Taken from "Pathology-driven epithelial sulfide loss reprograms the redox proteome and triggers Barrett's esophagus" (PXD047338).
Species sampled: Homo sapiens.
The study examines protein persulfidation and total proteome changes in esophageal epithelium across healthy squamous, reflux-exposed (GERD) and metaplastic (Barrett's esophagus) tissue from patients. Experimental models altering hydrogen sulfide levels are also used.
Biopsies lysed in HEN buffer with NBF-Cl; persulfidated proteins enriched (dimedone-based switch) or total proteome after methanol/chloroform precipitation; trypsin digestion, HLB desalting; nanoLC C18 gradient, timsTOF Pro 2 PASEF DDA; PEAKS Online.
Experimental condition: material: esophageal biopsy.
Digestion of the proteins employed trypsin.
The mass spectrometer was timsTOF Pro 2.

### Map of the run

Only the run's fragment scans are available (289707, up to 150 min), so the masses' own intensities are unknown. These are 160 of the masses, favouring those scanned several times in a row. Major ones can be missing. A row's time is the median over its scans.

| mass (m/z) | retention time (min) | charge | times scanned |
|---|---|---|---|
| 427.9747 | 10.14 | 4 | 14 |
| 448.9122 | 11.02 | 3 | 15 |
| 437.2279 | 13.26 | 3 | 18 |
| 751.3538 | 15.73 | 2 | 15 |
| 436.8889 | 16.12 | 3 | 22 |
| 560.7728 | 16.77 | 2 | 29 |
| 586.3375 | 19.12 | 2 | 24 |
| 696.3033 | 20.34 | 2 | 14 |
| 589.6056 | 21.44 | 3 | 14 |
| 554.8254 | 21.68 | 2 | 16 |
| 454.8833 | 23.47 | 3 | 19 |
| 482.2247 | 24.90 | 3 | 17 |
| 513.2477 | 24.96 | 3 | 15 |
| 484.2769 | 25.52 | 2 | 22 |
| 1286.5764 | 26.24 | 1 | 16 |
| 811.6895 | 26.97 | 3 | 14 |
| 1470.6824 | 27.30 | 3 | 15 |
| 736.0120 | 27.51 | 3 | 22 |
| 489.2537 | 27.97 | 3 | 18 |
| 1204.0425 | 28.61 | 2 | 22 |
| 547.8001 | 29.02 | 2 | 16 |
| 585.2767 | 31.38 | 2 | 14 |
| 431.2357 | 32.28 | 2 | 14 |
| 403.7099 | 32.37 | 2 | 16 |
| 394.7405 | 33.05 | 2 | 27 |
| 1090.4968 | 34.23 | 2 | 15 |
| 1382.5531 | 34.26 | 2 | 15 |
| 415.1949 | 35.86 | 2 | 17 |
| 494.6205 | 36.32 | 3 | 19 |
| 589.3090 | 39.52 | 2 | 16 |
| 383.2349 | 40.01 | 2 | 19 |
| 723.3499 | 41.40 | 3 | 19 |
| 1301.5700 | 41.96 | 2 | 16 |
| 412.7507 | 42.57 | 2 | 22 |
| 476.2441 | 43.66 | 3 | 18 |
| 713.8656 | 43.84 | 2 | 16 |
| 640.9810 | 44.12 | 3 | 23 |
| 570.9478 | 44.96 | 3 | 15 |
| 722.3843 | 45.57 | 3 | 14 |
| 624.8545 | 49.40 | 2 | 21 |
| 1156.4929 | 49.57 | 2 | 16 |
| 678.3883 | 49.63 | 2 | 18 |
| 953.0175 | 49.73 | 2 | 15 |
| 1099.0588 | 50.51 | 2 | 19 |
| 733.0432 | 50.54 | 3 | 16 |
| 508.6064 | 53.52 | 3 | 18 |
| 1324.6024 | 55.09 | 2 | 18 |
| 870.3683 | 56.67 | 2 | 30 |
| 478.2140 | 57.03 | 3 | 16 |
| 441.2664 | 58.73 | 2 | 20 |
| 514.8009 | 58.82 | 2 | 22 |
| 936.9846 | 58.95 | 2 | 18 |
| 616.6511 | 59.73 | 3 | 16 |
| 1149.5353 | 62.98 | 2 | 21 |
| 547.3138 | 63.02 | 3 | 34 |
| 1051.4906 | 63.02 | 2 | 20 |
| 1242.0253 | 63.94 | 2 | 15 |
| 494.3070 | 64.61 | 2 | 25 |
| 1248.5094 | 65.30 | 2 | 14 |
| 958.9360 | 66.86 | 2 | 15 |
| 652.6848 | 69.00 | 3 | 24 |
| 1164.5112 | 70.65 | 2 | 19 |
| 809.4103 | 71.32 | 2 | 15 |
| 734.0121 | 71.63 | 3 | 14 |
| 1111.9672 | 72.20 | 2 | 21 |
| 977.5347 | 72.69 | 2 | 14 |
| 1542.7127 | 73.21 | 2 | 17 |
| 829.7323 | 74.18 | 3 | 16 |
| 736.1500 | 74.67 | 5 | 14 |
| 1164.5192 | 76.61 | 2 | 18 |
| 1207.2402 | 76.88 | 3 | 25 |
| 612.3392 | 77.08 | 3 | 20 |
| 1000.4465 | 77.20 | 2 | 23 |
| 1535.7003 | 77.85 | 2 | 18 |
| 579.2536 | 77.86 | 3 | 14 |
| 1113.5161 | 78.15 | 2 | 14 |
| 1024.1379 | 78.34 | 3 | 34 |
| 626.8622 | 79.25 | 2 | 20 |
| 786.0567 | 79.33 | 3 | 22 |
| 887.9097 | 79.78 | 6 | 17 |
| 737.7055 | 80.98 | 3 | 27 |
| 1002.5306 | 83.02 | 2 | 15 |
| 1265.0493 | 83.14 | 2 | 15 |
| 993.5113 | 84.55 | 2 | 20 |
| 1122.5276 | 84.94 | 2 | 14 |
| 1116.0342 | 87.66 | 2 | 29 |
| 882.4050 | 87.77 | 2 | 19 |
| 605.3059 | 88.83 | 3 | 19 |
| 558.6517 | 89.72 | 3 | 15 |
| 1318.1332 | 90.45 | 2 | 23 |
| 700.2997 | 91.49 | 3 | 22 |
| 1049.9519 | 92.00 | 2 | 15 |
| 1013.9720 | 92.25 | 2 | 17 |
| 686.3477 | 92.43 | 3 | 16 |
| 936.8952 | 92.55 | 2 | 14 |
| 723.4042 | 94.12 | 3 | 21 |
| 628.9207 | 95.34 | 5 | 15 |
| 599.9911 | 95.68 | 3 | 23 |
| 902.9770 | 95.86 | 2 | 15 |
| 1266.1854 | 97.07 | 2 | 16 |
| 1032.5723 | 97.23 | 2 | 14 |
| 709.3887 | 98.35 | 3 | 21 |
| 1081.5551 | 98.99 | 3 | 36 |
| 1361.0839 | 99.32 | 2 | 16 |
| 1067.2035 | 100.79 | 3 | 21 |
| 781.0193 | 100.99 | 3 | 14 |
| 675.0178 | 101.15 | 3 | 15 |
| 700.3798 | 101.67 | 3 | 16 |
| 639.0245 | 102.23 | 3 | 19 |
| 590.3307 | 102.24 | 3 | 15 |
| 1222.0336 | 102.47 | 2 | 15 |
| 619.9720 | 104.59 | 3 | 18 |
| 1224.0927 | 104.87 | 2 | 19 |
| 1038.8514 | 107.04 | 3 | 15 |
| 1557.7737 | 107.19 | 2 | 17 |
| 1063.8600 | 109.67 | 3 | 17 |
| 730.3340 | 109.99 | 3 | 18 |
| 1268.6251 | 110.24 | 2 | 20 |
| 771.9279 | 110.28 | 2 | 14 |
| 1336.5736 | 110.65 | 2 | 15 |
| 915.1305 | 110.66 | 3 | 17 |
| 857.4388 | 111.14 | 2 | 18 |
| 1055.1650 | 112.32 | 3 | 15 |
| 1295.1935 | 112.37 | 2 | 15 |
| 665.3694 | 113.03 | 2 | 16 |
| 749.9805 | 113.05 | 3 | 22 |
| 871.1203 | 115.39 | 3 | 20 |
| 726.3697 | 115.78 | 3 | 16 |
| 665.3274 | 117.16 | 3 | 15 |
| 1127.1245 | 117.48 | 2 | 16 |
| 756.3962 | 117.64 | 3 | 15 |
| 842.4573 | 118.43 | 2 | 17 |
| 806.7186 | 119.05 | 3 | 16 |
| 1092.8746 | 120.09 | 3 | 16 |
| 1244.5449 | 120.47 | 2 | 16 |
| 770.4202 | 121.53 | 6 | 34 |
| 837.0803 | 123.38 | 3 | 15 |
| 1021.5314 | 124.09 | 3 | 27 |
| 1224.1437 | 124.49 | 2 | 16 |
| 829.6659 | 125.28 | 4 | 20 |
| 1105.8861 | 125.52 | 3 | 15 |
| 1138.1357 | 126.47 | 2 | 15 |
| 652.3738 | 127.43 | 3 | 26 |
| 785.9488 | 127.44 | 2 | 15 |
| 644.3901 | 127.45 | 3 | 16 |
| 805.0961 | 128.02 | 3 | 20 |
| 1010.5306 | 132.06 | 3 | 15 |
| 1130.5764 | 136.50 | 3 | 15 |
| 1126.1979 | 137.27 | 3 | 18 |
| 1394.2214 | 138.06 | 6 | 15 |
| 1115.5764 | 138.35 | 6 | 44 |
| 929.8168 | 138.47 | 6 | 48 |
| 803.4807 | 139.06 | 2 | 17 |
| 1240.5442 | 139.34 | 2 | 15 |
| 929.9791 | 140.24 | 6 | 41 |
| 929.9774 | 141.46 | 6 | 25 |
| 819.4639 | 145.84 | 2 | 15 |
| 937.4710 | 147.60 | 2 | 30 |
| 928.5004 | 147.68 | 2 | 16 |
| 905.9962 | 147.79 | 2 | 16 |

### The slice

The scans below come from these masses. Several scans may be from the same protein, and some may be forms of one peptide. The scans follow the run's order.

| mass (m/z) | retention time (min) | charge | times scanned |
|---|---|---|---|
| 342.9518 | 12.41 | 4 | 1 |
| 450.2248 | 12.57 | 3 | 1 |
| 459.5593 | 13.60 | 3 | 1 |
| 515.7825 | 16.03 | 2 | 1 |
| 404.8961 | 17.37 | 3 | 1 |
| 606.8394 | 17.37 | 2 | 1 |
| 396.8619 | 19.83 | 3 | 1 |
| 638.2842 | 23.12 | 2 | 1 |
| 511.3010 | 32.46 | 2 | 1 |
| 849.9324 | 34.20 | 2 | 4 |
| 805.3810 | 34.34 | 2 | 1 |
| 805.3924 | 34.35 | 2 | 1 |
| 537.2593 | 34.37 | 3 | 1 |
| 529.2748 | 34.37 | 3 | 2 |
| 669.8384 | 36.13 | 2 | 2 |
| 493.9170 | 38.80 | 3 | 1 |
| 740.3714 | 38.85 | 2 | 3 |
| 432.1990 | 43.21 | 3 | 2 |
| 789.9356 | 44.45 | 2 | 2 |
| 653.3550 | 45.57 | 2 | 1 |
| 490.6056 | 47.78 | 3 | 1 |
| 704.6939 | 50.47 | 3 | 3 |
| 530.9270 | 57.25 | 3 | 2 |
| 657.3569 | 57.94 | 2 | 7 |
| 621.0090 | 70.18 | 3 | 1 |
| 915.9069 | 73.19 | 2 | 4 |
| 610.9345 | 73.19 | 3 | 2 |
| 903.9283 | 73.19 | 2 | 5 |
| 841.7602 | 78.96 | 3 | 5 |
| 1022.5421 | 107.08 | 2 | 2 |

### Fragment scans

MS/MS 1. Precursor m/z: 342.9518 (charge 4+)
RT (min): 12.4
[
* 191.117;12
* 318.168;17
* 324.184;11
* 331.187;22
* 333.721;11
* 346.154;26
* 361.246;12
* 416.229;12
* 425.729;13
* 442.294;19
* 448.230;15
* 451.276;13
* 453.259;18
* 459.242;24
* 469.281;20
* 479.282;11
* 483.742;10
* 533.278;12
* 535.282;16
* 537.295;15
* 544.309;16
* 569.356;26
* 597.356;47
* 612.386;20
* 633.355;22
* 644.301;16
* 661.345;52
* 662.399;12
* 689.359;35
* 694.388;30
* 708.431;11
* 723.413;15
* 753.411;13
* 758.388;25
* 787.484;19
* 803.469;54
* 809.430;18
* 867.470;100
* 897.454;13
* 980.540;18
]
Assigned peaks:
m/z 361.246: y3
m/z 448.230: b7++
m/z 469.281: b4-CH4SO
m/z 533.278: b4
m/z 644.301: b5-NH3
m/z 661.345: b5
m/z 708.431: y6
m/z 758.388: b6
Peptide candidates:
* RKTM(ox)QPHLLTK - 90%

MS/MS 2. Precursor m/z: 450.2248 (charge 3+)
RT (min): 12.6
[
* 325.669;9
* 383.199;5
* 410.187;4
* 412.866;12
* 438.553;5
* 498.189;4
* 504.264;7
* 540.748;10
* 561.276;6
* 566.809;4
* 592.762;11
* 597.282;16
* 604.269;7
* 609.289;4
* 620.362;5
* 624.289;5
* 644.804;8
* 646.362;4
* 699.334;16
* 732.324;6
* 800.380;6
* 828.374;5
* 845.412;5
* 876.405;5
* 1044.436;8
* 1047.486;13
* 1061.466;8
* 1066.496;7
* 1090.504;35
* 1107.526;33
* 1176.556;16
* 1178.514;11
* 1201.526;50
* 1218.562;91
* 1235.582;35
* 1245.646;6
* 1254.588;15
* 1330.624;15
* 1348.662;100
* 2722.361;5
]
Assigned peaks:
m/z 325.669: y4++
m/z 504.264: y3-NH3
m/z 609.289: y9-H2O++
m/z 699.334: b6
m/z 800.380: a7
m/z 828.374: b7
m/z 1090.504: y8-NH3
m/z 1107.526: y8
m/z 1218.562: y9-NH3
m/z 1235.582: y9
m/z 1348.662: precursor
Peptide candidates:
* LQGERDEW(kyn)RR - 40%

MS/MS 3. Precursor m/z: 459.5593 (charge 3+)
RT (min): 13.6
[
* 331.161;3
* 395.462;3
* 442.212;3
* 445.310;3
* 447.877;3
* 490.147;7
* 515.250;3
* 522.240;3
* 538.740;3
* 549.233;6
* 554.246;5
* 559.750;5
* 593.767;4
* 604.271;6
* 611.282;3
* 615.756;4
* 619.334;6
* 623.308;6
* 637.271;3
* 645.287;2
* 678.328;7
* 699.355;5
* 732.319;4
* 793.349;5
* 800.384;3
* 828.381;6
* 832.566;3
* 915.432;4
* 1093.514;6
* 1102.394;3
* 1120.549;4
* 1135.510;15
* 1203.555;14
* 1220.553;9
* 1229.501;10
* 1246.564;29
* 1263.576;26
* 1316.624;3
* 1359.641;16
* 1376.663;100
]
Assigned peaks:
m/z 331.161: y4-NH3++
m/z 559.750: y8-NH3++
m/z 678.328: y4
m/z 699.355: b6
m/z 793.349: y5
m/z 800.384: a7
m/z 828.381: b7
m/z 1135.510: y8
m/z 1246.564: y9-NH3
m/z 1263.576: y9
m/z 1376.663: precursor
Peptide candidates:
* LQGERDEW(diox)RR - 85%

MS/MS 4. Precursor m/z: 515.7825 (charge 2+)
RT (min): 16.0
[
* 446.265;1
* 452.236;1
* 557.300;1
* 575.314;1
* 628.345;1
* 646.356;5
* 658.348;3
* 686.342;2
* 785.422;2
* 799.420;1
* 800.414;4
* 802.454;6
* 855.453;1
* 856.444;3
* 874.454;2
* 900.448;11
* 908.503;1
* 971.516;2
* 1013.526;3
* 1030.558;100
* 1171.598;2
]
Assigned peaks:
m/z 446.265: y4
m/z 557.300: y5-H2O
m/z 575.314: y5
m/z 628.345: y6-H2O
m/z 646.356: y6
m/z 658.348: a6
m/z 686.342: b6
m/z 785.422: y7-NH3
m/z 799.420: b7
m/z 802.454: y7
m/z 856.444: b8
m/z 900.448: y8-NH3
m/z 1030.558: precursor
Peptide candidates:
* IDRAETLGR - 99%

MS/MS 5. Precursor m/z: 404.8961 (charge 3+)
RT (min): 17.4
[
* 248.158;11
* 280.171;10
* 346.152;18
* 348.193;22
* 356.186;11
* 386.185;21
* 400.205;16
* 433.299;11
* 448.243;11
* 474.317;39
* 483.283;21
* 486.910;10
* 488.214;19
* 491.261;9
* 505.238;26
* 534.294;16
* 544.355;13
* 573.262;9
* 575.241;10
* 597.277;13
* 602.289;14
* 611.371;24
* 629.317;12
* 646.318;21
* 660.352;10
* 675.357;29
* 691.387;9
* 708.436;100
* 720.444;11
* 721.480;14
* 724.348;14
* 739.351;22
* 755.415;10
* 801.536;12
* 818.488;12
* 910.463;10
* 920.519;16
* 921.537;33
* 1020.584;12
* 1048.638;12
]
Relative to scan 1, this peptide measures about 156.11 Da lighter. The peaks in common include that scan's y6. Moved by the same mass: scan 1's b5 to 505.238 (b4 here), b6 to 602.289 (b5 here).
Assigned peaks:
m/z 248.158: y2
m/z 474.317: y4
m/z 488.214: b4-NH3
m/z 505.238: b4
m/z 602.289: b5
m/z 611.371: y5
m/z 708.436: y6
m/z 739.351: b6
m/z 818.488: y7-H2O
Peptide candidates:
* KTM(ox)QPHLLTK - 90%

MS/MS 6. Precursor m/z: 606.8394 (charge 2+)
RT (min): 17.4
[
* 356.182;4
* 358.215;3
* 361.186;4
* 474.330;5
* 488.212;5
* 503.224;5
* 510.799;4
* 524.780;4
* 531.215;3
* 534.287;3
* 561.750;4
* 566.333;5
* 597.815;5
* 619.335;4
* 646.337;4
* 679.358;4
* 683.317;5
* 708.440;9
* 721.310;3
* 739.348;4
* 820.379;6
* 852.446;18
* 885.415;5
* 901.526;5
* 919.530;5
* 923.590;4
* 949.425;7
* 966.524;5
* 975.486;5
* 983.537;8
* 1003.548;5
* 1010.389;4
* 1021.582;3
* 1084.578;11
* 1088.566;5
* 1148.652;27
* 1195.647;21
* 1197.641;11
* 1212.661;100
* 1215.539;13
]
Assigned peaks:
m/z 474.330: y4
m/z 488.212: b4-NH3
m/z 524.780: b9-H2O++
m/z 534.287: y9-NH3++
m/z 708.440: y6
m/z 739.348: b6
m/z 852.446: b7
m/z 901.526: b8-CH4SO
m/z 966.524: y8-NH3
m/z 983.537: y8
m/z 1084.578: y9
Peptide candidates:
* KTM(ox)QPHLLTK - 99%

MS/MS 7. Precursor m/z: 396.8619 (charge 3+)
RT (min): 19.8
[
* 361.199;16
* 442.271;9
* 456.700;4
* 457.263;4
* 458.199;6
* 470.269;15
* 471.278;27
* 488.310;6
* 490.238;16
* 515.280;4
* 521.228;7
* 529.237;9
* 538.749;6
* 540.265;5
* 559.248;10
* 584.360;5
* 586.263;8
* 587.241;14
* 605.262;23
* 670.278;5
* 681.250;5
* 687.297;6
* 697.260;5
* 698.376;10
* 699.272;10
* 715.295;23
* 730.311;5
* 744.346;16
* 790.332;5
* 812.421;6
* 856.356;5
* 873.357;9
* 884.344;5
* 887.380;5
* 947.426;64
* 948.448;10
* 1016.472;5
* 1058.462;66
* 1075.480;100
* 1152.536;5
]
Compared with scan 3, this peptide measures about 188.09 Da lighter. Moved by the same mass: scan 3's y4 to 490.238 (y3 here), y5 to 605.262 (y4 here), y8 to 947.426 (y7 here), y9 to 1075.480 (y8 here).
Assigned peaks:
m/z 361.199: y2
m/z 458.199: internal-GERD
m/z 490.238: y3
m/z 529.237: y8-H2O++
m/z 605.262: y4
m/z 744.346: y5-NH3
m/z 947.426: y7
m/z 1058.462: y8-NH3
m/z 1075.480: y8
Peptide candidates:
* LQGERDEWR - 98%

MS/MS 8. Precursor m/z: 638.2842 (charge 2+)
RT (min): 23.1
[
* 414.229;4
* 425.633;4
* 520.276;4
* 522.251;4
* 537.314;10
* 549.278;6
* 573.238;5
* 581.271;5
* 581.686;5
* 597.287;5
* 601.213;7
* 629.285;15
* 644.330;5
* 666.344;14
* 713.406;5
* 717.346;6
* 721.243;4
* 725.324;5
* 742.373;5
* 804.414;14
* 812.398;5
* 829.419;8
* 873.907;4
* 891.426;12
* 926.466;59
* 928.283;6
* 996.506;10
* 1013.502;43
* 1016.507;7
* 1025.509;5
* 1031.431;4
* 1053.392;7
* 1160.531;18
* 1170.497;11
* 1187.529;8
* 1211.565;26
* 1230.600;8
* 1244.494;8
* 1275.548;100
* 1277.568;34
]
Assigned peaks:
m/z 520.276: y4-NH3
m/z 537.314: y4
m/z 629.285: precursor-H2O++
m/z 666.344: y5
m/z 721.243: b6-H2O
m/z 812.398: y6-NH3
m/z 829.419: y6
m/z 926.466: y7
m/z 1013.502: y8
m/z 1160.531: y9
Peptide candidates:
* DM(ox)SPYEAYKR - 99%

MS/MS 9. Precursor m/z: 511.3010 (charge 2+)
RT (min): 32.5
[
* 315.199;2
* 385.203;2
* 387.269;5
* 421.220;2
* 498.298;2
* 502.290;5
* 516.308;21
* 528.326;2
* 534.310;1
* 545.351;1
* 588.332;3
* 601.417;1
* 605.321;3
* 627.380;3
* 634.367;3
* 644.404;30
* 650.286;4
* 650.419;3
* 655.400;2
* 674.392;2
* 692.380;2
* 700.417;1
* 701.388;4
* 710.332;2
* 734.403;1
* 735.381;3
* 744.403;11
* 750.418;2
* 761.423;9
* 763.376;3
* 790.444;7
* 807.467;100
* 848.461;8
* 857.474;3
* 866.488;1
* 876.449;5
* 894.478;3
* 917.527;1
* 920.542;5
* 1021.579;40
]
Assigned peaks:
m/z 387.269: y3
m/z 498.298: y4-H2O
m/z 516.308: y4
m/z 627.380: y5-NH3
m/z 644.404: y5
m/z 734.403: b6
m/z 790.444: y6-NH3
m/z 807.467: y6
m/z 920.542: y7
Peptide candidates:
* TIYKEVIR - 99%

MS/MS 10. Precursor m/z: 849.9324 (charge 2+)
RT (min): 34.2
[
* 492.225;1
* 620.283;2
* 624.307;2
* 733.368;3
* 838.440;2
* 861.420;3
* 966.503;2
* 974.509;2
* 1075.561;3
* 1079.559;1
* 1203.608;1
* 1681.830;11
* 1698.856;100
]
Assigned peaks:
m/z 492.225: y4
m/z 620.283: y5
m/z 624.307: b5
m/z 733.368: y6
m/z 838.440: b7
m/z 861.420: y7
m/z 966.503: b8
m/z 974.509: y8
m/z 1075.561: y9
m/z 1079.559: b9
m/z 1203.608: y10
m/z 1698.856: precursor
Peptide candidates:
* (pyro)-QKQQQTLQLQEESK - 99%

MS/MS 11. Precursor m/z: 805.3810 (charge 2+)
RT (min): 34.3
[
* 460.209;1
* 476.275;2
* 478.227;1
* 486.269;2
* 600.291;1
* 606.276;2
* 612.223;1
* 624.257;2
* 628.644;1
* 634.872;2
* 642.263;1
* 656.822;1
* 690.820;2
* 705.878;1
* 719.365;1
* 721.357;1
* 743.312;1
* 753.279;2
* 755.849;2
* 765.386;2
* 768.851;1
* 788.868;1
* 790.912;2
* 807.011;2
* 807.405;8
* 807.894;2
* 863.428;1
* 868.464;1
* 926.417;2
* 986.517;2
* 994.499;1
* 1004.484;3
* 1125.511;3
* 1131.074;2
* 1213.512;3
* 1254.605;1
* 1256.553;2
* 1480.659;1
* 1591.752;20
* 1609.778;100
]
Assigned peaks:
m/z 460.209: y4-H2O
m/z 478.227: y4
m/z 606.276: y5
m/z 624.257: b5
m/z 719.365: y6
m/z 986.517: y9
m/z 1004.484: b9
m/z 1125.511: y10
m/z 1609.778: precursor
Peptide candidates:
* KVEQDPGLLQESSR + an aluminium ion in place of three protons (+23.958 Da) (site open) - 40%

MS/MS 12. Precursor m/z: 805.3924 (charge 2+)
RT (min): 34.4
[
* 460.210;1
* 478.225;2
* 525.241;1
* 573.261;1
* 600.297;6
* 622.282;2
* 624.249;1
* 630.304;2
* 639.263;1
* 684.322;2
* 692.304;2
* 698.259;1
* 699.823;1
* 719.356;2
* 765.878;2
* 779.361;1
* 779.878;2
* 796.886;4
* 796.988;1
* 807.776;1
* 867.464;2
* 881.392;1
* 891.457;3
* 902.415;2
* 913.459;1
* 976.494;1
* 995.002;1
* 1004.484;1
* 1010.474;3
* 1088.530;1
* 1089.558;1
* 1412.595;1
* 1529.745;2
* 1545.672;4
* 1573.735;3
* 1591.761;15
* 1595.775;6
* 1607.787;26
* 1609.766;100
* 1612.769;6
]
Assigned peaks:
m/z 460.210: y4-H2O
m/z 478.225: y4
m/z 624.249: b5
m/z 719.356: y6
m/z 796.886: precursor-NH3++
m/z 1004.484: b9
m/z 1609.766: precursor
Peptide candidates:
* KVEQDPGLLQESSR, carrying an aluminium ion in place of three protons (+23.958 Da) at an undetermined site - 40%

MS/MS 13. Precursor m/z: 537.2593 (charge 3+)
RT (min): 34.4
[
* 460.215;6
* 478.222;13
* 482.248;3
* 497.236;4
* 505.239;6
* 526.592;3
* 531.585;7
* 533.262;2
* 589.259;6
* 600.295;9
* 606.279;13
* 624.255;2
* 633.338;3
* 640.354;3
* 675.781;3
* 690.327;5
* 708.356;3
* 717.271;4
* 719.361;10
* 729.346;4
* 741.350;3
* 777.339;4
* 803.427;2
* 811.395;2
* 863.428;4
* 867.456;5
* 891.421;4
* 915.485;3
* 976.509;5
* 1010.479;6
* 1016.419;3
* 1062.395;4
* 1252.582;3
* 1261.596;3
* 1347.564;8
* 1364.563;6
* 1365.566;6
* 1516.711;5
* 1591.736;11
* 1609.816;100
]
Assigned peaks:
m/z 460.215: y4-H2O
m/z 478.222: y4
m/z 531.585: precursor-NH3+++
m/z 589.259: y5-NH3
m/z 606.279: y5
m/z 624.255: b5
m/z 719.361: y6
m/z 741.350: y13++
m/z 891.421: b8
m/z 1261.596: b11
m/z 1365.566: y12-NH3
Peptide candidates:
* KVEQDPGLLQESSR plus an aluminium ion in place of three protons (+23.958 Da), site not determined - 40%

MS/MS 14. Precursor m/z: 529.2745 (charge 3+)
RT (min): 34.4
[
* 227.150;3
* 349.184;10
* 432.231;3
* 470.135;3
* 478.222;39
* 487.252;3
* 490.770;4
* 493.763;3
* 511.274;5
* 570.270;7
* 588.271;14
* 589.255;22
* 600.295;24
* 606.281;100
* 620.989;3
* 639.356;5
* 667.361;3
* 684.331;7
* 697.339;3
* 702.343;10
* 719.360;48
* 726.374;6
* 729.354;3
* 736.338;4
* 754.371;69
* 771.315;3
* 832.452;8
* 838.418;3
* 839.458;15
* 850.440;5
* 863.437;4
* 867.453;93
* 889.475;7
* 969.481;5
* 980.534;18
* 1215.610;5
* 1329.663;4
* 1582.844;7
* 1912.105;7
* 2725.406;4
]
Assigned peaks:
m/z 349.184: y3
m/z 478.222: y4
m/z 490.770: b9++
m/z 493.763: y9++
m/z 588.271: y5-H2O
m/z 589.255: y5-NH3
m/z 600.295: b5
m/z 606.281: y5
m/z 697.339: b6
m/z 702.343: y6-NH3
m/z 719.360: y6
m/z 726.374: a7
m/z 729.354: y13++
m/z 754.371: b7
m/z 832.452: y7
m/z 839.458: a8
m/z 850.440: b8-NH3
m/z 867.453: b8
m/z 889.475: y8
m/z 969.481: y9-NH3
m/z 980.534: b9
Peptide candidates:
* KVEQDPGLLQESSR - 99%

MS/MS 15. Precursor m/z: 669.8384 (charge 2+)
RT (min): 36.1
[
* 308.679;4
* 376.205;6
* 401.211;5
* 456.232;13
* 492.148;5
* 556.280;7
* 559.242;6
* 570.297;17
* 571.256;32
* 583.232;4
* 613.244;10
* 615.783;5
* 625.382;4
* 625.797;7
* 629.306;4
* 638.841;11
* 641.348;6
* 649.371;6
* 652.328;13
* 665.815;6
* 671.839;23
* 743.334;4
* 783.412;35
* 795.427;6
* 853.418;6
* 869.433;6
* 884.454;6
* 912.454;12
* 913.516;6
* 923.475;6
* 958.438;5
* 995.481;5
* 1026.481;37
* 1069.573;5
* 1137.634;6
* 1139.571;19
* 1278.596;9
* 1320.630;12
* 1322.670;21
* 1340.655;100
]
Assigned peaks:
m/z 456.232: y4
m/z 556.280: b5
m/z 570.297: y10++
m/z 571.256: y5
m/z 652.328: b6-NH3
m/z 783.412: y7
m/z 912.454: y8
m/z 1026.481: y9
m/z 1139.571: y10
Peptide candidates:
* AQLNELVN(deam)SHGR - 99%

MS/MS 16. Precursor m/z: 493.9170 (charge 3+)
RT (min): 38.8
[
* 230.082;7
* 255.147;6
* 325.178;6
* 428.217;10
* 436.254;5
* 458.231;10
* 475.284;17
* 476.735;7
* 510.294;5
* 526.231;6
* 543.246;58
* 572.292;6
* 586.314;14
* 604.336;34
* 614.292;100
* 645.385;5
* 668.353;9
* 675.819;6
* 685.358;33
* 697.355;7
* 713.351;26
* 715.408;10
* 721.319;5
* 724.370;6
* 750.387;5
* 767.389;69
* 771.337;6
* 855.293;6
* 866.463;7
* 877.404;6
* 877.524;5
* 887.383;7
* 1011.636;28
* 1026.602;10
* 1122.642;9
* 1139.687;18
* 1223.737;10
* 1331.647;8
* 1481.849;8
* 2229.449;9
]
Assigned peaks:
m/z 428.217: b4
m/z 475.284: y4
m/z 526.231: b5-NH3
m/z 543.246: b5
m/z 586.314: y5-H2O
m/z 604.336: y5
m/z 614.292: b6
m/z 685.358: a7
m/z 713.351: b7
m/z 767.389: y6
m/z 866.463: y7
Peptide candidates:
* RAAEDAVYELQSK - 99%

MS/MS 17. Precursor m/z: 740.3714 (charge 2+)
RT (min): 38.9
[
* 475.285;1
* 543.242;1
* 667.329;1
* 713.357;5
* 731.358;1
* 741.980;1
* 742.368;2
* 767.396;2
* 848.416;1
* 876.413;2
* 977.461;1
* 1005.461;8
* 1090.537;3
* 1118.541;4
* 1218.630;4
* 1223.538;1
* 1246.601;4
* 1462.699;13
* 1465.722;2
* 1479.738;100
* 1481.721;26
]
The same neutral mass as scan 16, in a different charge state and at about the same time. Recurring here: that scan's b5, b7, y4 and y6.
Assigned peaks:
m/z 475.285: y4
m/z 543.242: b5
m/z 667.329: b12++
m/z 713.357: b7
m/z 731.358: precursor-H2O++
m/z 767.396: y6
m/z 876.413: b8
m/z 977.461: a9
m/z 1005.461: b9
m/z 1118.541: b10
m/z 1246.601: b11
m/z 1479.738: precursor
Peptide candidates:
* RAAEDAVYELQSK - 99%

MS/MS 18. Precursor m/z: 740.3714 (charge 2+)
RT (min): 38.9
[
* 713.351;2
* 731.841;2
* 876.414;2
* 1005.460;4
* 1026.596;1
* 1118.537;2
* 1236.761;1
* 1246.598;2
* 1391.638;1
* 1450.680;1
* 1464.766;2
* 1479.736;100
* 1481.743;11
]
The same precursor as scan 17 and at about the same time. Shared peaks include that scan's b7, b8, b9, b10 and b11.
Assigned peaks:
m/z 713.351: b7
m/z 876.414: b8
m/z 1005.460: b9
m/z 1118.537: b10
m/z 1246.598: b11
m/z 1479.736: precursor
Peptide candidates:
* RAAEDAVYELQSK - 90%

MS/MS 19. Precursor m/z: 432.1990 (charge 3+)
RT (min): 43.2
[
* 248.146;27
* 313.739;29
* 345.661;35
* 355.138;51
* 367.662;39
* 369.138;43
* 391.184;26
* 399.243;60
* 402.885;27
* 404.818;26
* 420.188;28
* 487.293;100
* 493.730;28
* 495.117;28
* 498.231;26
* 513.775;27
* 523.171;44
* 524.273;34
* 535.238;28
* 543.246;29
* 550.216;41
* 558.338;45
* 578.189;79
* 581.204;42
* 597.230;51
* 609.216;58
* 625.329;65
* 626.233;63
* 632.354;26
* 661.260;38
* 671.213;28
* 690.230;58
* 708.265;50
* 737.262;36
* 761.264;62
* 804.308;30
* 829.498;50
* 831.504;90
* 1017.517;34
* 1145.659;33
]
Assigned peaks:
m/z 399.243: y3-NH3
m/z 487.293: y4
m/z 558.338: y5
m/z 609.216: b6
m/z 737.262: b7
Peptide candidates:
* DPGLDSQAAQLR and an aluminium ion in place of three protons (+23.958 Da), position not fixed by the fragments - 30%

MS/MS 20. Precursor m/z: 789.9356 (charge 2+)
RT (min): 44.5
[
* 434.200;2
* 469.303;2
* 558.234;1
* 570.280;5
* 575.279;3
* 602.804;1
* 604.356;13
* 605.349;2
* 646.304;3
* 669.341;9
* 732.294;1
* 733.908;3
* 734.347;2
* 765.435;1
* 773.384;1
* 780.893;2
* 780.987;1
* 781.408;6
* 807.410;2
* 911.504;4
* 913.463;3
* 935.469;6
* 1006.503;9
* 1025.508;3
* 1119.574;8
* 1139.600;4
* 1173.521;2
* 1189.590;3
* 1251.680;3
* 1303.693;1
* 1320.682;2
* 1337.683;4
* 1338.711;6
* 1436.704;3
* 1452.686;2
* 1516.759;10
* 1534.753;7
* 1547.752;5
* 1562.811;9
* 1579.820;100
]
Assigned peaks:
m/z 570.280: y5
m/z 669.341: y6
m/z 1025.508: y9
m/z 1320.682: y12-NH3
m/z 1337.683: y12
Peptide candidates:
* LKAQLNELVNSHGR - 90%

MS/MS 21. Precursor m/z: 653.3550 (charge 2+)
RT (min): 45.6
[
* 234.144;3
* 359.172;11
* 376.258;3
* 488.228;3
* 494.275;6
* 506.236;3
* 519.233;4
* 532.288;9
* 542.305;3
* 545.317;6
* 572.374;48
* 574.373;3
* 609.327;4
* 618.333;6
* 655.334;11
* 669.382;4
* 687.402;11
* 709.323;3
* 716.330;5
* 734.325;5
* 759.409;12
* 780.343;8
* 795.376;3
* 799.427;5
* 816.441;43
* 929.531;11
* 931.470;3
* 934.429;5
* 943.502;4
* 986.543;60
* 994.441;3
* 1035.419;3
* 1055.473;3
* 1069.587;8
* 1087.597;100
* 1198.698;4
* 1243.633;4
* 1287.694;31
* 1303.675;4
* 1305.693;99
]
Assigned peaks:
m/z 359.172: b4-H2O
m/z 376.258: y3
m/z 572.374: y5
m/z 609.327: y11-NH3++
m/z 669.382: y6-H2O
m/z 687.402: y6
m/z 716.330: b7-H2O
m/z 734.325: b7
m/z 799.427: y7-NH3
m/z 816.441: y7
m/z 929.531: y8
m/z 986.543: y9
m/z 1069.587: y10-H2O
m/z 1087.597: y10
m/z 1305.693: precursor
Peptide candidates:
* AFTGIEDPVTKK - 99%

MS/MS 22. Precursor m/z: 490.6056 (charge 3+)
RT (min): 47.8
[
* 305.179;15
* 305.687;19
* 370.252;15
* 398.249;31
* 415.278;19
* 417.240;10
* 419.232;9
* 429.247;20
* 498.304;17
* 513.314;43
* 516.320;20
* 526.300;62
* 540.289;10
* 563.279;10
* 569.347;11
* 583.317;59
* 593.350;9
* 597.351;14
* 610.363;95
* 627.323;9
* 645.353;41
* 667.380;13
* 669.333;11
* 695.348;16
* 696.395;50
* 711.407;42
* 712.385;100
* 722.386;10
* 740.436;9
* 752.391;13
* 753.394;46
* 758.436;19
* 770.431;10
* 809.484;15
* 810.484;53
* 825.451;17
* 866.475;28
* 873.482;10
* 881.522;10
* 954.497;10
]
Assigned peaks:
m/z 370.252: a4
m/z 398.249: b4
m/z 417.240: y4
m/z 516.320: y5
m/z 526.300: b5
m/z 569.347: a6
m/z 597.351: b6
m/z 645.353: y6
m/z 695.348: b7-NH3
m/z 712.385: b7
m/z 740.436: y7-H2O
m/z 758.436: y7
m/z 825.451: b8
m/z 873.482: y8
m/z 954.497: b9
Peptide candidates:
* RAGLQADLEVAAQK - 99%

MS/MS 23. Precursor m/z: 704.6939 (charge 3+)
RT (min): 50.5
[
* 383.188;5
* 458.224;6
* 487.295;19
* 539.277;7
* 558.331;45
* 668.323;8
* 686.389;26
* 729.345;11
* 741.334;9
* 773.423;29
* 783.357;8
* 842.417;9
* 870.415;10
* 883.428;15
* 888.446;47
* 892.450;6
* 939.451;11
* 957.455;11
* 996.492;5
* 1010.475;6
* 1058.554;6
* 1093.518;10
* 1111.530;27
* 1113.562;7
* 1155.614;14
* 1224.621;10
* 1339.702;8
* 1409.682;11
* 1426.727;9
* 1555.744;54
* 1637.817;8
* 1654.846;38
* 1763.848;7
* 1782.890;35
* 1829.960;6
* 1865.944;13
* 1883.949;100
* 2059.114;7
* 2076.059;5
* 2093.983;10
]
Assigned peaks:
m/z 383.188: internal-DPGL
m/z 458.224: b4
m/z 487.295: y4
m/z 539.277: b5-H2O
m/z 558.331: y5
m/z 668.323: b6-H2O
m/z 686.389: y6
m/z 773.423: y7
m/z 883.428: y16-NH3++
m/z 888.446: y8
m/z 939.451: b8-H2O
m/z 957.455: b8
m/z 1058.554: y10
m/z 1093.518: b10-H2O
m/z 1111.530: b10
m/z 1155.614: y11
m/z 1224.621: b11
m/z 1409.682: y13-NH3
m/z 1426.727: y13
m/z 1637.817: y15-NH3
m/z 1654.846: y15
m/z 1782.890: y16
m/z 1865.944: y17-H2O
m/z 1883.949: y17
Peptide candidates:
* EVTQVERDPGLDSQAAQLR - 99%

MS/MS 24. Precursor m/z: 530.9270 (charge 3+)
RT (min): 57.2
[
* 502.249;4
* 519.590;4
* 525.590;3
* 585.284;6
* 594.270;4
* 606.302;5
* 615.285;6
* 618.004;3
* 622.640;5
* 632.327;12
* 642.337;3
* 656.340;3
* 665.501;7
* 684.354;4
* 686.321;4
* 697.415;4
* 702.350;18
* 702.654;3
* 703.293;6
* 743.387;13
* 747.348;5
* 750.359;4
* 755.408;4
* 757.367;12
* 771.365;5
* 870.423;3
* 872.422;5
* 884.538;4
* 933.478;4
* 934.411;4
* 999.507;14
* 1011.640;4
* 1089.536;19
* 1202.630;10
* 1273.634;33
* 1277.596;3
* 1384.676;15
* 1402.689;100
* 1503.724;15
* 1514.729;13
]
Assigned peaks:
m/z 502.249: b5
m/z 585.284: b10-H2O++
m/z 632.327: y5
m/z 747.348: y6
m/z 1089.536: y8
m/z 1202.630: y9
m/z 1273.634: y10
m/z 1384.676: y11-H2O
m/z 1402.689: y11
m/z 1503.724: y12
Peptide candidates:
* STEALRWDLDQEK - 99%

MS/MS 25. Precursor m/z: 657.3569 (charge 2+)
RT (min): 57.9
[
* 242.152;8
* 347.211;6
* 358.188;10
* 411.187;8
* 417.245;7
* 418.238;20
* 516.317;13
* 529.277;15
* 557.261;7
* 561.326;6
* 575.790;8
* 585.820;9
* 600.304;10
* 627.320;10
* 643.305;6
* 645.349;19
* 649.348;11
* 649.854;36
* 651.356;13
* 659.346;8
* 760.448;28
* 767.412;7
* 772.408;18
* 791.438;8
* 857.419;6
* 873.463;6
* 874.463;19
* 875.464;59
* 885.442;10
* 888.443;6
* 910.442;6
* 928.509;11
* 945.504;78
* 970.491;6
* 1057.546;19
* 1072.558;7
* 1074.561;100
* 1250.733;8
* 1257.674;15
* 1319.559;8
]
Relative to scan 22, the neutral mass is about 156.10 Da lighter. Recurring here: that scan's y4, y5, y6 and y8. Shifted by that mass: that scan's b4 to 242.152 (b3 here).
Assigned peaks:
m/z 242.152: b3
m/z 417.245: y4
m/z 516.317: y5
m/z 645.349: y6
m/z 651.356: b7-H2O
m/z 873.463: y8
m/z 1072.558: y10
Peptide candidates:
* AGLQADLEVAAQK - 90%

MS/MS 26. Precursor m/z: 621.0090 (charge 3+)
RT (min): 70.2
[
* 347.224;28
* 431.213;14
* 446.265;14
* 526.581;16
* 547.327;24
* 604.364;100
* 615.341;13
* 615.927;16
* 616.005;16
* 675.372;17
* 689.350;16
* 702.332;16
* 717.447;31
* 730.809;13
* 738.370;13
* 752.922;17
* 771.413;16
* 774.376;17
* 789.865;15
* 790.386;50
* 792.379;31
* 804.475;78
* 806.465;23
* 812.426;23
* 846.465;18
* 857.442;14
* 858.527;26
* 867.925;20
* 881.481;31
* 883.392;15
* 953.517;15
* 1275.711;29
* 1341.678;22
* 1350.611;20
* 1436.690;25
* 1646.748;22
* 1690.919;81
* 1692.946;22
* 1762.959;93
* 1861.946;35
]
Assigned peaks:
m/z 347.224: y3
m/z 604.364: y6
m/z 615.341: precursor-NH3+++
m/z 717.447: y7
m/z 752.922: y15++
m/z 804.475: y8
m/z 857.442: b9
m/z 881.481: y18++
m/z 1275.711: y13
m/z 1690.919: y17
Peptide candidates:
* VAGETKPSSSLSIGSIISK - 99%

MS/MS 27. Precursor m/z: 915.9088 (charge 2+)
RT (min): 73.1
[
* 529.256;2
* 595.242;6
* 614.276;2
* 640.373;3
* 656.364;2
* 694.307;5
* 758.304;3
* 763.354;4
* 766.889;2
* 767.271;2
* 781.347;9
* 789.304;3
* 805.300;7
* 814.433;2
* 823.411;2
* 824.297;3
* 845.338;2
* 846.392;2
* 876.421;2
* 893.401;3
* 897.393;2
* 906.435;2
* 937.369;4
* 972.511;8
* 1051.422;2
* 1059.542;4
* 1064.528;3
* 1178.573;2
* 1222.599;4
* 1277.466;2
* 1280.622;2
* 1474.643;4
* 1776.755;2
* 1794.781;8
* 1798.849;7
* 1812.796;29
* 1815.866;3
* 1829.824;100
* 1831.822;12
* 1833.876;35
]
Assigned peaks:
m/z 694.307: y5
m/z 767.271: b7
m/z 781.347: y6
m/z 824.297: b8
m/z 876.421: y7-H2O
m/z 937.369: b9
m/z 1064.528: y9
m/z 1474.643: y12
Peptide candidates:
* AGVEEQEGLLSFQEDR plus an aluminium ion in place of three protons (+23.958 Da), site not determined - 40%

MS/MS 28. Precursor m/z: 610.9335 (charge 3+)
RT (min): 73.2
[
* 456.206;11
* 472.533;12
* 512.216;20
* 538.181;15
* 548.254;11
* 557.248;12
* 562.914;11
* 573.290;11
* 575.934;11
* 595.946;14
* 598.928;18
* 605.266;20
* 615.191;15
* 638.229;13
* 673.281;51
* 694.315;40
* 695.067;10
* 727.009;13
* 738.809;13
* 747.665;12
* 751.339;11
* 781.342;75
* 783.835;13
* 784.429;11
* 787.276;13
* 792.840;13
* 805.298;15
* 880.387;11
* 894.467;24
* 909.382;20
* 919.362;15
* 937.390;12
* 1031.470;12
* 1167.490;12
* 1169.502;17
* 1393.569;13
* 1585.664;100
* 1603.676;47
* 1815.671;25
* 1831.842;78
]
Assigned peaks:
m/z 605.266: precursor-NH3+++
m/z 638.229: b6
m/z 694.315: y5
m/z 781.342: y6
m/z 880.387: y15++
m/z 909.382: a9
m/z 919.362: b9-H2O
m/z 937.390: b9
m/z 1585.664: y13-H2O
m/z 1603.676: y13
Peptide candidates:
* AGVEEQEGLLSFQEDR with an aluminium ion in place of three protons (+23.958 Da) (unlocalised) - 40%

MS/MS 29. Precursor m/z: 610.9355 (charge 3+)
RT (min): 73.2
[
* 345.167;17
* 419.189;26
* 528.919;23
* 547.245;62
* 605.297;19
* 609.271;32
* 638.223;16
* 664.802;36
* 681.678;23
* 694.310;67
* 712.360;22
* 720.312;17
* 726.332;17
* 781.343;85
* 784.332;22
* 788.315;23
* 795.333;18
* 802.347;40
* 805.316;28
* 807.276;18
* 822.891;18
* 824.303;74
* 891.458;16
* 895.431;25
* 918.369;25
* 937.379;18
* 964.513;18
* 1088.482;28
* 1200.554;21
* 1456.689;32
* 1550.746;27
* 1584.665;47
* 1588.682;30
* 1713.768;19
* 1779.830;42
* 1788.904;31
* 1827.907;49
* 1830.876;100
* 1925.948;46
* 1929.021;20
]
Assigned peaks:
m/z 419.189: y3
m/z 547.245: y4
m/z 609.271: y10++
m/z 694.310: y5
m/z 781.343: y6
m/z 802.347: y13++
m/z 807.276: b8-NH3
m/z 824.303: b8
m/z 937.379: b9
Peptide candidates:
* AGVEEQEGLLSFQEDR and an aluminium ion in place of three protons (+23.958 Da), position not fixed by the fragments - 90%

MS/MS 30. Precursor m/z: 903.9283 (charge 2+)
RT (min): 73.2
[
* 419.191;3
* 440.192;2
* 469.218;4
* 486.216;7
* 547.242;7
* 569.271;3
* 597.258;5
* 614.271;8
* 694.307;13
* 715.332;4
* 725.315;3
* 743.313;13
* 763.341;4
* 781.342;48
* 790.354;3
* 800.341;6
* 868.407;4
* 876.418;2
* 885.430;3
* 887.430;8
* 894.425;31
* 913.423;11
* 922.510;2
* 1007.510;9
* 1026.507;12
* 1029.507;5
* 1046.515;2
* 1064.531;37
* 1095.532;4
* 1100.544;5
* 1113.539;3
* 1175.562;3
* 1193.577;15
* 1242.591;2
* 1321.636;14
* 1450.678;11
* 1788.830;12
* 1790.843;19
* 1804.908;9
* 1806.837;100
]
Compared with scan 29, the neutral mass is about 23.94 Da lighter. The peaks in common include that scan's y3, y4, y5 and y6. Shifted by that mass: that scan's b9 to 913.423.
Assigned peaks:
m/z 419.191: y3
m/z 486.216: b5
m/z 547.242: y4
m/z 597.258: b6-NH3
m/z 614.271: b6
m/z 694.307: y5
m/z 725.315: b7-H2O
m/z 743.313: b7
m/z 763.341: y6-H2O
m/z 781.342: y6
m/z 790.354: y13++
m/z 800.341: b8
m/z 868.407: y15++
m/z 876.418: y7-H2O
m/z 885.430: a9
m/z 894.425: y7
m/z 913.423: b9
m/z 1007.510: y8
m/z 1026.507: b10
m/z 1046.515: y9-H2O
m/z 1064.531: y9
m/z 1095.532: b11-H2O
m/z 1113.539: b11
m/z 1175.562: y10-H2O
m/z 1193.577: y10
m/z 1242.591: b12-H2O
m/z 1321.636: y11
m/z 1450.678: y12
m/z 1806.837: precursor
Peptide candidates:
* AGVEEQEGLLSFQEDR - 99%

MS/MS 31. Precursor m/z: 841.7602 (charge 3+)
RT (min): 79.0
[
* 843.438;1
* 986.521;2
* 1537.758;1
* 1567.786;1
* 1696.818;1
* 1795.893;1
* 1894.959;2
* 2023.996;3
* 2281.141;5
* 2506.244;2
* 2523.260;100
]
Assigned peaks:
m/z 986.521: y9
m/z 1537.758: b12
m/z 1567.786: y13
m/z 1696.818: y14
m/z 1795.893: y15
m/z 1894.959: y16
m/z 2023.996: y17
m/z 2281.141: y19
m/z 2523.260: precursor
Peptide candidates:
* LEEKEVVEFYRDPQLEGSLSR - 90%

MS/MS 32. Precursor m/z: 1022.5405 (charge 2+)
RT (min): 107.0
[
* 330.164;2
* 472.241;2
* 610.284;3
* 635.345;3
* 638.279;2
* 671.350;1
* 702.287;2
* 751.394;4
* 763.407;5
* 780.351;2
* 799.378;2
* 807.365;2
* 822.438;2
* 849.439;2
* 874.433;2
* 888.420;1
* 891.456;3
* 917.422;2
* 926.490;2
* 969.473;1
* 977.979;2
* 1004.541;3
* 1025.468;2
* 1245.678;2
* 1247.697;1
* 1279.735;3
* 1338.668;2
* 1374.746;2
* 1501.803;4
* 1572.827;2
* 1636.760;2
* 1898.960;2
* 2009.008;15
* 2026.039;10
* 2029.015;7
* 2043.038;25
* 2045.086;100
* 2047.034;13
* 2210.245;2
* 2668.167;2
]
Assigned peaks:
m/z 330.164: b3
m/z 472.241: b5
m/z 635.345: y5
m/z 751.394: y12++
m/z 763.407: y6
m/z 799.378: b8
m/z 822.438: y14++
m/z 849.439: y15-NH3++
m/z 874.433: y7-NH3
m/z 891.456: y7
m/z 1004.541: y8
m/z 1245.678: y10
m/z 1501.803: y12
m/z 1572.827: y13
Peptide candidates:
* TEVAAAQQQLLQQLEFAR - 90%

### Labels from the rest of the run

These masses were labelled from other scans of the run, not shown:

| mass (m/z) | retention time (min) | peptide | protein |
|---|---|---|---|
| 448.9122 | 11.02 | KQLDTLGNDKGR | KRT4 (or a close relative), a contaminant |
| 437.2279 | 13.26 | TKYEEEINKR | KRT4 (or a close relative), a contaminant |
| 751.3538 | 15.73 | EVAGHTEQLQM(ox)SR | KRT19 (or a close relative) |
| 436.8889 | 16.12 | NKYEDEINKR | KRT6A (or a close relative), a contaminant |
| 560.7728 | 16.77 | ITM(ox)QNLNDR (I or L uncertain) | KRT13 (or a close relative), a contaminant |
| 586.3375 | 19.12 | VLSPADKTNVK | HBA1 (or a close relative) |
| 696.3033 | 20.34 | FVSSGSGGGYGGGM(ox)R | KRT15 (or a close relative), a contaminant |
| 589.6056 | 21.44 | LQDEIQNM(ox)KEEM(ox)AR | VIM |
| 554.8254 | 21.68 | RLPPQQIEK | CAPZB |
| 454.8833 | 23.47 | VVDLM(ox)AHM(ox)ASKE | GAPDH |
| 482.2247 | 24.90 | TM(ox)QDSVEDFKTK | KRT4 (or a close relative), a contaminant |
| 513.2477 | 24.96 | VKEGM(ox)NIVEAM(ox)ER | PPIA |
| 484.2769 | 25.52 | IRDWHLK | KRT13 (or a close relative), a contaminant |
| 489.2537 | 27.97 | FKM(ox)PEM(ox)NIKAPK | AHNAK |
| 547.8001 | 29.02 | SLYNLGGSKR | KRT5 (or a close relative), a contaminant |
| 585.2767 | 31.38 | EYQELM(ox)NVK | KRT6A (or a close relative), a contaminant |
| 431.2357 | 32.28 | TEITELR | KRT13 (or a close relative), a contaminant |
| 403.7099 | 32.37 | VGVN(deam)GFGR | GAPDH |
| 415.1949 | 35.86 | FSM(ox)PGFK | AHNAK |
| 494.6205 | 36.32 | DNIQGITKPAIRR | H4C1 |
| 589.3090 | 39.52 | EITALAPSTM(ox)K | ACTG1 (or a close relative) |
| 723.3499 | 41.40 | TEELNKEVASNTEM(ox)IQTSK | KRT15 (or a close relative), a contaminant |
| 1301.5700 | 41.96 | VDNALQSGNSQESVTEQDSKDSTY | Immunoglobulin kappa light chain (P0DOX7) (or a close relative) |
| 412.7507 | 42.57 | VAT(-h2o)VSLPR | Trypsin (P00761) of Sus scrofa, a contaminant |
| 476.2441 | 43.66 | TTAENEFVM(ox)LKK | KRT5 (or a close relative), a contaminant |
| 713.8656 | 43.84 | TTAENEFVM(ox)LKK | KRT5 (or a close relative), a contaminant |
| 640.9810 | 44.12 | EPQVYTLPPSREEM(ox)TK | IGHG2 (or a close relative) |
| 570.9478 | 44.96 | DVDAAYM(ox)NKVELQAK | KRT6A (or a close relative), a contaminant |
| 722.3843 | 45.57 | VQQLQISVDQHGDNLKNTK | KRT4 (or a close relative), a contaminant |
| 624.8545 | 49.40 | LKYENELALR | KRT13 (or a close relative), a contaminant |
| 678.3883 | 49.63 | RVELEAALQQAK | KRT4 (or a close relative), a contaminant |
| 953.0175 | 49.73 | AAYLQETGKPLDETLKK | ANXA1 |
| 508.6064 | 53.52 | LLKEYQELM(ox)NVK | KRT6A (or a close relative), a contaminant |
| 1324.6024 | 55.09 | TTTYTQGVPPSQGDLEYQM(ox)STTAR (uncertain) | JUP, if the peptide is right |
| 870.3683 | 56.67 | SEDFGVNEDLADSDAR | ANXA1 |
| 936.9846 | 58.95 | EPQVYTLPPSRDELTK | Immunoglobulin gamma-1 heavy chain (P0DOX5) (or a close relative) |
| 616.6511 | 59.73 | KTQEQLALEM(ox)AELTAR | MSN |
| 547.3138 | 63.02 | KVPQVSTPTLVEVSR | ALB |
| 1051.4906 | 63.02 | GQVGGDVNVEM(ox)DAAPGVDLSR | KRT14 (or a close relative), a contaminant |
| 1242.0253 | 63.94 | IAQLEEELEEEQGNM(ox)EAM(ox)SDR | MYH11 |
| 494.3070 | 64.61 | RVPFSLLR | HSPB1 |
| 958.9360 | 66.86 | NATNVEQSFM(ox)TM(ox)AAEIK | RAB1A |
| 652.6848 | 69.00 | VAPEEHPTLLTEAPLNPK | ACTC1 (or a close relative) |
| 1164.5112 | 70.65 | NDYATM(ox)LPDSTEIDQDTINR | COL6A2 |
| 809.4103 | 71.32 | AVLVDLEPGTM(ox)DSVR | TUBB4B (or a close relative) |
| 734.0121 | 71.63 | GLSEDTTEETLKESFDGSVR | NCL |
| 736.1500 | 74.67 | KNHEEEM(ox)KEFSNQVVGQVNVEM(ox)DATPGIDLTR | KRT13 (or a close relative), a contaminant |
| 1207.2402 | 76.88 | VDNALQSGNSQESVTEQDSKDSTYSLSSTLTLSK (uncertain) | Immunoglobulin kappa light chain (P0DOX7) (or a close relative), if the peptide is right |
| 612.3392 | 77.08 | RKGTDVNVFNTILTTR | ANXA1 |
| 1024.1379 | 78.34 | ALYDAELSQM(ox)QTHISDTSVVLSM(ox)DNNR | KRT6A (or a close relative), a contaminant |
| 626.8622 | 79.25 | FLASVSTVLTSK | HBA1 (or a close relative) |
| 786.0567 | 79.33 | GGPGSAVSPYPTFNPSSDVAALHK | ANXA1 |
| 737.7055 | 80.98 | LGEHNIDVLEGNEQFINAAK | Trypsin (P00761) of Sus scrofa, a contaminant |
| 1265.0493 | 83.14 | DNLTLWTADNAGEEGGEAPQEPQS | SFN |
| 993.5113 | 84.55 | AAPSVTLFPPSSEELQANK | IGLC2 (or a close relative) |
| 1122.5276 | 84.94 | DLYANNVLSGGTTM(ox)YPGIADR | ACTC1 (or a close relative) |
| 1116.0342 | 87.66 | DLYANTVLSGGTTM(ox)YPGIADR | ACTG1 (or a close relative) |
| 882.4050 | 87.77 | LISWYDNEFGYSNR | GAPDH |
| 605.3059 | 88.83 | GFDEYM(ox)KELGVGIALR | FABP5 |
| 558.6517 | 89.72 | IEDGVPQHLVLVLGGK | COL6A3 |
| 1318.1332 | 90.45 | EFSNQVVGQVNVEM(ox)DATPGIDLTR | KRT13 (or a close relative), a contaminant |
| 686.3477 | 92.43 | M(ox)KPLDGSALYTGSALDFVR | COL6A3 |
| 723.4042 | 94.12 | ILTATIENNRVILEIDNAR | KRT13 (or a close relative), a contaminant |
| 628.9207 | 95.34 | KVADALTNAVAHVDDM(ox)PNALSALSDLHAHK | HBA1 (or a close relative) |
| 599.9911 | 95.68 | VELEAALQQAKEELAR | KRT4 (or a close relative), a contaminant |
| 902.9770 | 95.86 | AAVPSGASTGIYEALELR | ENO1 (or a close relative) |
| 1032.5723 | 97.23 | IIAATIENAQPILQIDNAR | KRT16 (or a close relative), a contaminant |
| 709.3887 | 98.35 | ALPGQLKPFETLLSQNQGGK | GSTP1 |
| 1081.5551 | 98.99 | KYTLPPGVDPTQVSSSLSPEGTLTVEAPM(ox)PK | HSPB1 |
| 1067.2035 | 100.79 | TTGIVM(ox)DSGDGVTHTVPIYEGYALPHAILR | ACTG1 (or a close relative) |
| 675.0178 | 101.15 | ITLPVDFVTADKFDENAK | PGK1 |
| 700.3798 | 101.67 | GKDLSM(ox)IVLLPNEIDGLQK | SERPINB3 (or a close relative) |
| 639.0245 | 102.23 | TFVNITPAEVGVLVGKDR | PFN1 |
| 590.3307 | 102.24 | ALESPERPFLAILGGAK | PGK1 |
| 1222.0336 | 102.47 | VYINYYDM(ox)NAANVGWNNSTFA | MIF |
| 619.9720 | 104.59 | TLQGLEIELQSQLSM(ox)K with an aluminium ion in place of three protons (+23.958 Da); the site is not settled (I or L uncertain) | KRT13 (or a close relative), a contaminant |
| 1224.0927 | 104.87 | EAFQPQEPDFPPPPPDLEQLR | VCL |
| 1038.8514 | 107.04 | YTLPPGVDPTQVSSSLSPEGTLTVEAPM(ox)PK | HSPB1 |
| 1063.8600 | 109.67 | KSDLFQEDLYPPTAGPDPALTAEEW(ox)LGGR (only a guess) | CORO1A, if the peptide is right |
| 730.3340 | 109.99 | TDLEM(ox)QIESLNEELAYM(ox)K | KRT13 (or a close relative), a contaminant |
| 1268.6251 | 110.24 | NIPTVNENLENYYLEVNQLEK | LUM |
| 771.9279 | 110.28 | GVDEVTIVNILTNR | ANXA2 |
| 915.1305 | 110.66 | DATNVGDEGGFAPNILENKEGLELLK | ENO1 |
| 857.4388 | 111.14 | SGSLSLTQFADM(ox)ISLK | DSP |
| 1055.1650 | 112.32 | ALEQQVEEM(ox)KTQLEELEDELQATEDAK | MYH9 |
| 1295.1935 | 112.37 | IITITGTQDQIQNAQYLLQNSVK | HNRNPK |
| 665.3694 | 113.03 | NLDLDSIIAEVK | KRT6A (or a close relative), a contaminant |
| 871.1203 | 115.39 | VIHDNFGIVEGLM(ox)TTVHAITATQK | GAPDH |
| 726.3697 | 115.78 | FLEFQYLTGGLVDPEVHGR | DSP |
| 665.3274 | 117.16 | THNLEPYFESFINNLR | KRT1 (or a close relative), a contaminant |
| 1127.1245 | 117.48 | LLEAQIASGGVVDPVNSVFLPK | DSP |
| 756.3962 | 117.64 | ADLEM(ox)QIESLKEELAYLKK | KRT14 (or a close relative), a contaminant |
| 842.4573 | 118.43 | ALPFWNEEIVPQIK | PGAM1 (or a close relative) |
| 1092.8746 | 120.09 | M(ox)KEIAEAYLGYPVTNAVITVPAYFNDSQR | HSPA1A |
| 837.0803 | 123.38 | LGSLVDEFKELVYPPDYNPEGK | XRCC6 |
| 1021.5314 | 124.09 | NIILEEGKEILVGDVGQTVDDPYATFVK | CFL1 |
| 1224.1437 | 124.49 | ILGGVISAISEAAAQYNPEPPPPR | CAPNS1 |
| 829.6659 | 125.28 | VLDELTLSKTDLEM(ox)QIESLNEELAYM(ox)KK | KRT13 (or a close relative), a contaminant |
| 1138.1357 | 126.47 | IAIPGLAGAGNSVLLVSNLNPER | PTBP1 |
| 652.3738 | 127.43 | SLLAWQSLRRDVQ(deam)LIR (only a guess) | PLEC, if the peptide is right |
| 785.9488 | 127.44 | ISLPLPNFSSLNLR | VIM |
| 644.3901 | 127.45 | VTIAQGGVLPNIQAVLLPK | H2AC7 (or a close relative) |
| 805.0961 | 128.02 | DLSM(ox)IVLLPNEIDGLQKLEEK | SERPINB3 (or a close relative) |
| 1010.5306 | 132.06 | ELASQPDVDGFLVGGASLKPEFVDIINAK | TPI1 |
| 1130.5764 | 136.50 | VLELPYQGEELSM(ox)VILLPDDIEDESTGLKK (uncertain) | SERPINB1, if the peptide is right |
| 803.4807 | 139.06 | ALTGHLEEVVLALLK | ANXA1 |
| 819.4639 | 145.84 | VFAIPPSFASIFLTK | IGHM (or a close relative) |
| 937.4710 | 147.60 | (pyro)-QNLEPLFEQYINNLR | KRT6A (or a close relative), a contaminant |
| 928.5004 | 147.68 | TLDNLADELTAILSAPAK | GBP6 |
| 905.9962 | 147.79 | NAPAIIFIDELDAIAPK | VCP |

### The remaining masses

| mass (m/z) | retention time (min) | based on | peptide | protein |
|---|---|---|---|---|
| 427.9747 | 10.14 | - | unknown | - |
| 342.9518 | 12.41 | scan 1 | RKTM(ox)QPHLLTK | EVPL |
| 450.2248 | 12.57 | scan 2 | LQGERDEW(kyn)RR (only a guess) | EVPL, if the peptide is right |
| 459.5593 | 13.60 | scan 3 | LQGERDEW(diox)RR | EVPL |
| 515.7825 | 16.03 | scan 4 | IDRAETLGR | EVPL |
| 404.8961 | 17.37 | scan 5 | KTM(ox)QPHLLTK | EVPL |
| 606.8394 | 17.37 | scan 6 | KTM(ox)QPHLLTK | EVPL |
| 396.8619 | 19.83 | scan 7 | LQGERDEWR | EVPL |
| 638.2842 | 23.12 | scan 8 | DM(ox)SPYEAYKR | EVPL |
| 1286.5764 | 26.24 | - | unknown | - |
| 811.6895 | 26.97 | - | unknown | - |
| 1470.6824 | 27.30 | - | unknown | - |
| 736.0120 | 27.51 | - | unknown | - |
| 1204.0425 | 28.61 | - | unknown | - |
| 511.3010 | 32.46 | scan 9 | TIYKEVIR | EVPL |
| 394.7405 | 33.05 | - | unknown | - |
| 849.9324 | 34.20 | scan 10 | (pyro)-QKQQQTLQLQEESK | EVPL |
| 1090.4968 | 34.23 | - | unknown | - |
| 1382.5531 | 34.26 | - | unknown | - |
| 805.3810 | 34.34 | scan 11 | KVEQDPGLLQESSR plus an aluminium ion in place of three protons (+23.958 Da), site not determined (only a guess) | EVPL, if the peptide is right |
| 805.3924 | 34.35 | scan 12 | KVEQDPGLLQESSR and an aluminium ion in place of three protons (+23.958 Da), position not fixed by the fragments (only a guess) | EVPL, if the peptide is right |
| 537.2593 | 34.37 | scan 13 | KVEQDPGLLQESSR and an aluminium ion in place of three protons (+23.958 Da), position not fixed by the fragments (only a guess) | EVPL, if the peptide is right |
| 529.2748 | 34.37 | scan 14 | KVEQDPGLLQESSR | EVPL |
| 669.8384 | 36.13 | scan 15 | AQLNELVN(deam)SHGR | EVPL |
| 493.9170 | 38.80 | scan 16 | RAAEDAVYELQSK | EVPL |
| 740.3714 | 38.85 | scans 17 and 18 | RAAEDAVYELQSK | EVPL |
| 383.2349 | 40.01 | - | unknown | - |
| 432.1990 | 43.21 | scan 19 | DPGLDSQAAQLR + an aluminium ion in place of three protons (+23.958 Da) (site open) (only a guess) | EVPL, if the peptide is right |
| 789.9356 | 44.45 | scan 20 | LKAQLNELVNSHGR | EVPL |
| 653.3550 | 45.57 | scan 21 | AFTGIEDPVTKK | EVPL |
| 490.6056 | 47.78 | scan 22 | RAGLQADLEVAAQK | EVPL |
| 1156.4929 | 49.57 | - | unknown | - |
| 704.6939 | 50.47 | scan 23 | EVTQVERDPGLDSQAAQLR | EVPL |
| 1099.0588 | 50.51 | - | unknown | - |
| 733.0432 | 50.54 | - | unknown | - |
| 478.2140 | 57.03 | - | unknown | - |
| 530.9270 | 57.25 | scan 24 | STEALRWDLDQEK | EVPL |
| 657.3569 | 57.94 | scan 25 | AGLQADLEVAAQK | EVPL |
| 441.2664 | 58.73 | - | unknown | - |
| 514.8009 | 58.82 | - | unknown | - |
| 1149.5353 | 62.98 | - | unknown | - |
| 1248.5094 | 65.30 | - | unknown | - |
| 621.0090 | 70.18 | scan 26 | VAGETKPSSSLSIGSIISK | EVPL |
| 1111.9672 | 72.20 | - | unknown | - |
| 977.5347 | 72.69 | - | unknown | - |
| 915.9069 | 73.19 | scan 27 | AGVEEQEGLLSFQEDR plus an aluminium ion in place of three protons (+23.958 Da), site not determined (only a guess) | EVPL, if the peptide is right |
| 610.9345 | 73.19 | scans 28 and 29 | AGVEEQEGLLSFQEDR with an aluminium ion in place of three protons (+23.958 Da) (unlocalised) | EVPL |
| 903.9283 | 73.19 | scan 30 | AGVEEQEGLLSFQEDR | EVPL |
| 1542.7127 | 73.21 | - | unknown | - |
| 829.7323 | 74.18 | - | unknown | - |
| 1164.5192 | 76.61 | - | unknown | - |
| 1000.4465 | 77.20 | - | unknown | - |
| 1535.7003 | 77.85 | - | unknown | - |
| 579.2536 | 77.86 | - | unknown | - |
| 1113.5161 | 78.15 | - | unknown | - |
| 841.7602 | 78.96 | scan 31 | LEEKEVVEFYRDPQLEGSLSR | EVPL |
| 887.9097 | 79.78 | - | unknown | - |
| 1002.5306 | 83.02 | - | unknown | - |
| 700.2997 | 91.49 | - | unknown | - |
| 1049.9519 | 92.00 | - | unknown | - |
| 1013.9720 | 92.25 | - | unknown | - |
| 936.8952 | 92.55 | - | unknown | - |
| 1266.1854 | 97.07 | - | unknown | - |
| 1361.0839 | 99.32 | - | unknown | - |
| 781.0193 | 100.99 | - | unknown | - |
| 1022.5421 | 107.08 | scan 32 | TEVAAAQQQLLQQLEFAR | EVPL |
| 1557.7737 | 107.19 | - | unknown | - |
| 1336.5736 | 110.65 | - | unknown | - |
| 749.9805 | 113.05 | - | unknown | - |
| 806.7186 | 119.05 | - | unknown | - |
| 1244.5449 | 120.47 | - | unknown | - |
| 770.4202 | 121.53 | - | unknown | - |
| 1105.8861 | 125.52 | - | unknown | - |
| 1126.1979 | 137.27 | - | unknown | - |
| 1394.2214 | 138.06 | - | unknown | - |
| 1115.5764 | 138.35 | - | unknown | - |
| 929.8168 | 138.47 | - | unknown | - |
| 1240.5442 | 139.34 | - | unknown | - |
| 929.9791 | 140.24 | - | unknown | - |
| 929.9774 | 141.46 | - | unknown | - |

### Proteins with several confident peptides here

- Scans 1, 3, 4, 5, 6, 7, 8, 9, 10, 14, 15, 16, 17, 18, 20, 21, 22, 23, 24, 25, 26, 29, 30, 31 and 32: 21 peptides of Envoplakin (EVPL, Q92817). These scans cover residues 865-882, 954-974, 986-999, 1007-1036, 1141-1154, 1273-1286, 1294-1303, 1345-1357, 1414-1429, 1477-1489, 1518-1525, 1564-1572, 1605-1618, 1696-1705, 1780-1798 and 1902-1913 of its 2033 residues. Scans 2, 11, 12, 13, 19, 27 and 28 may belong here too.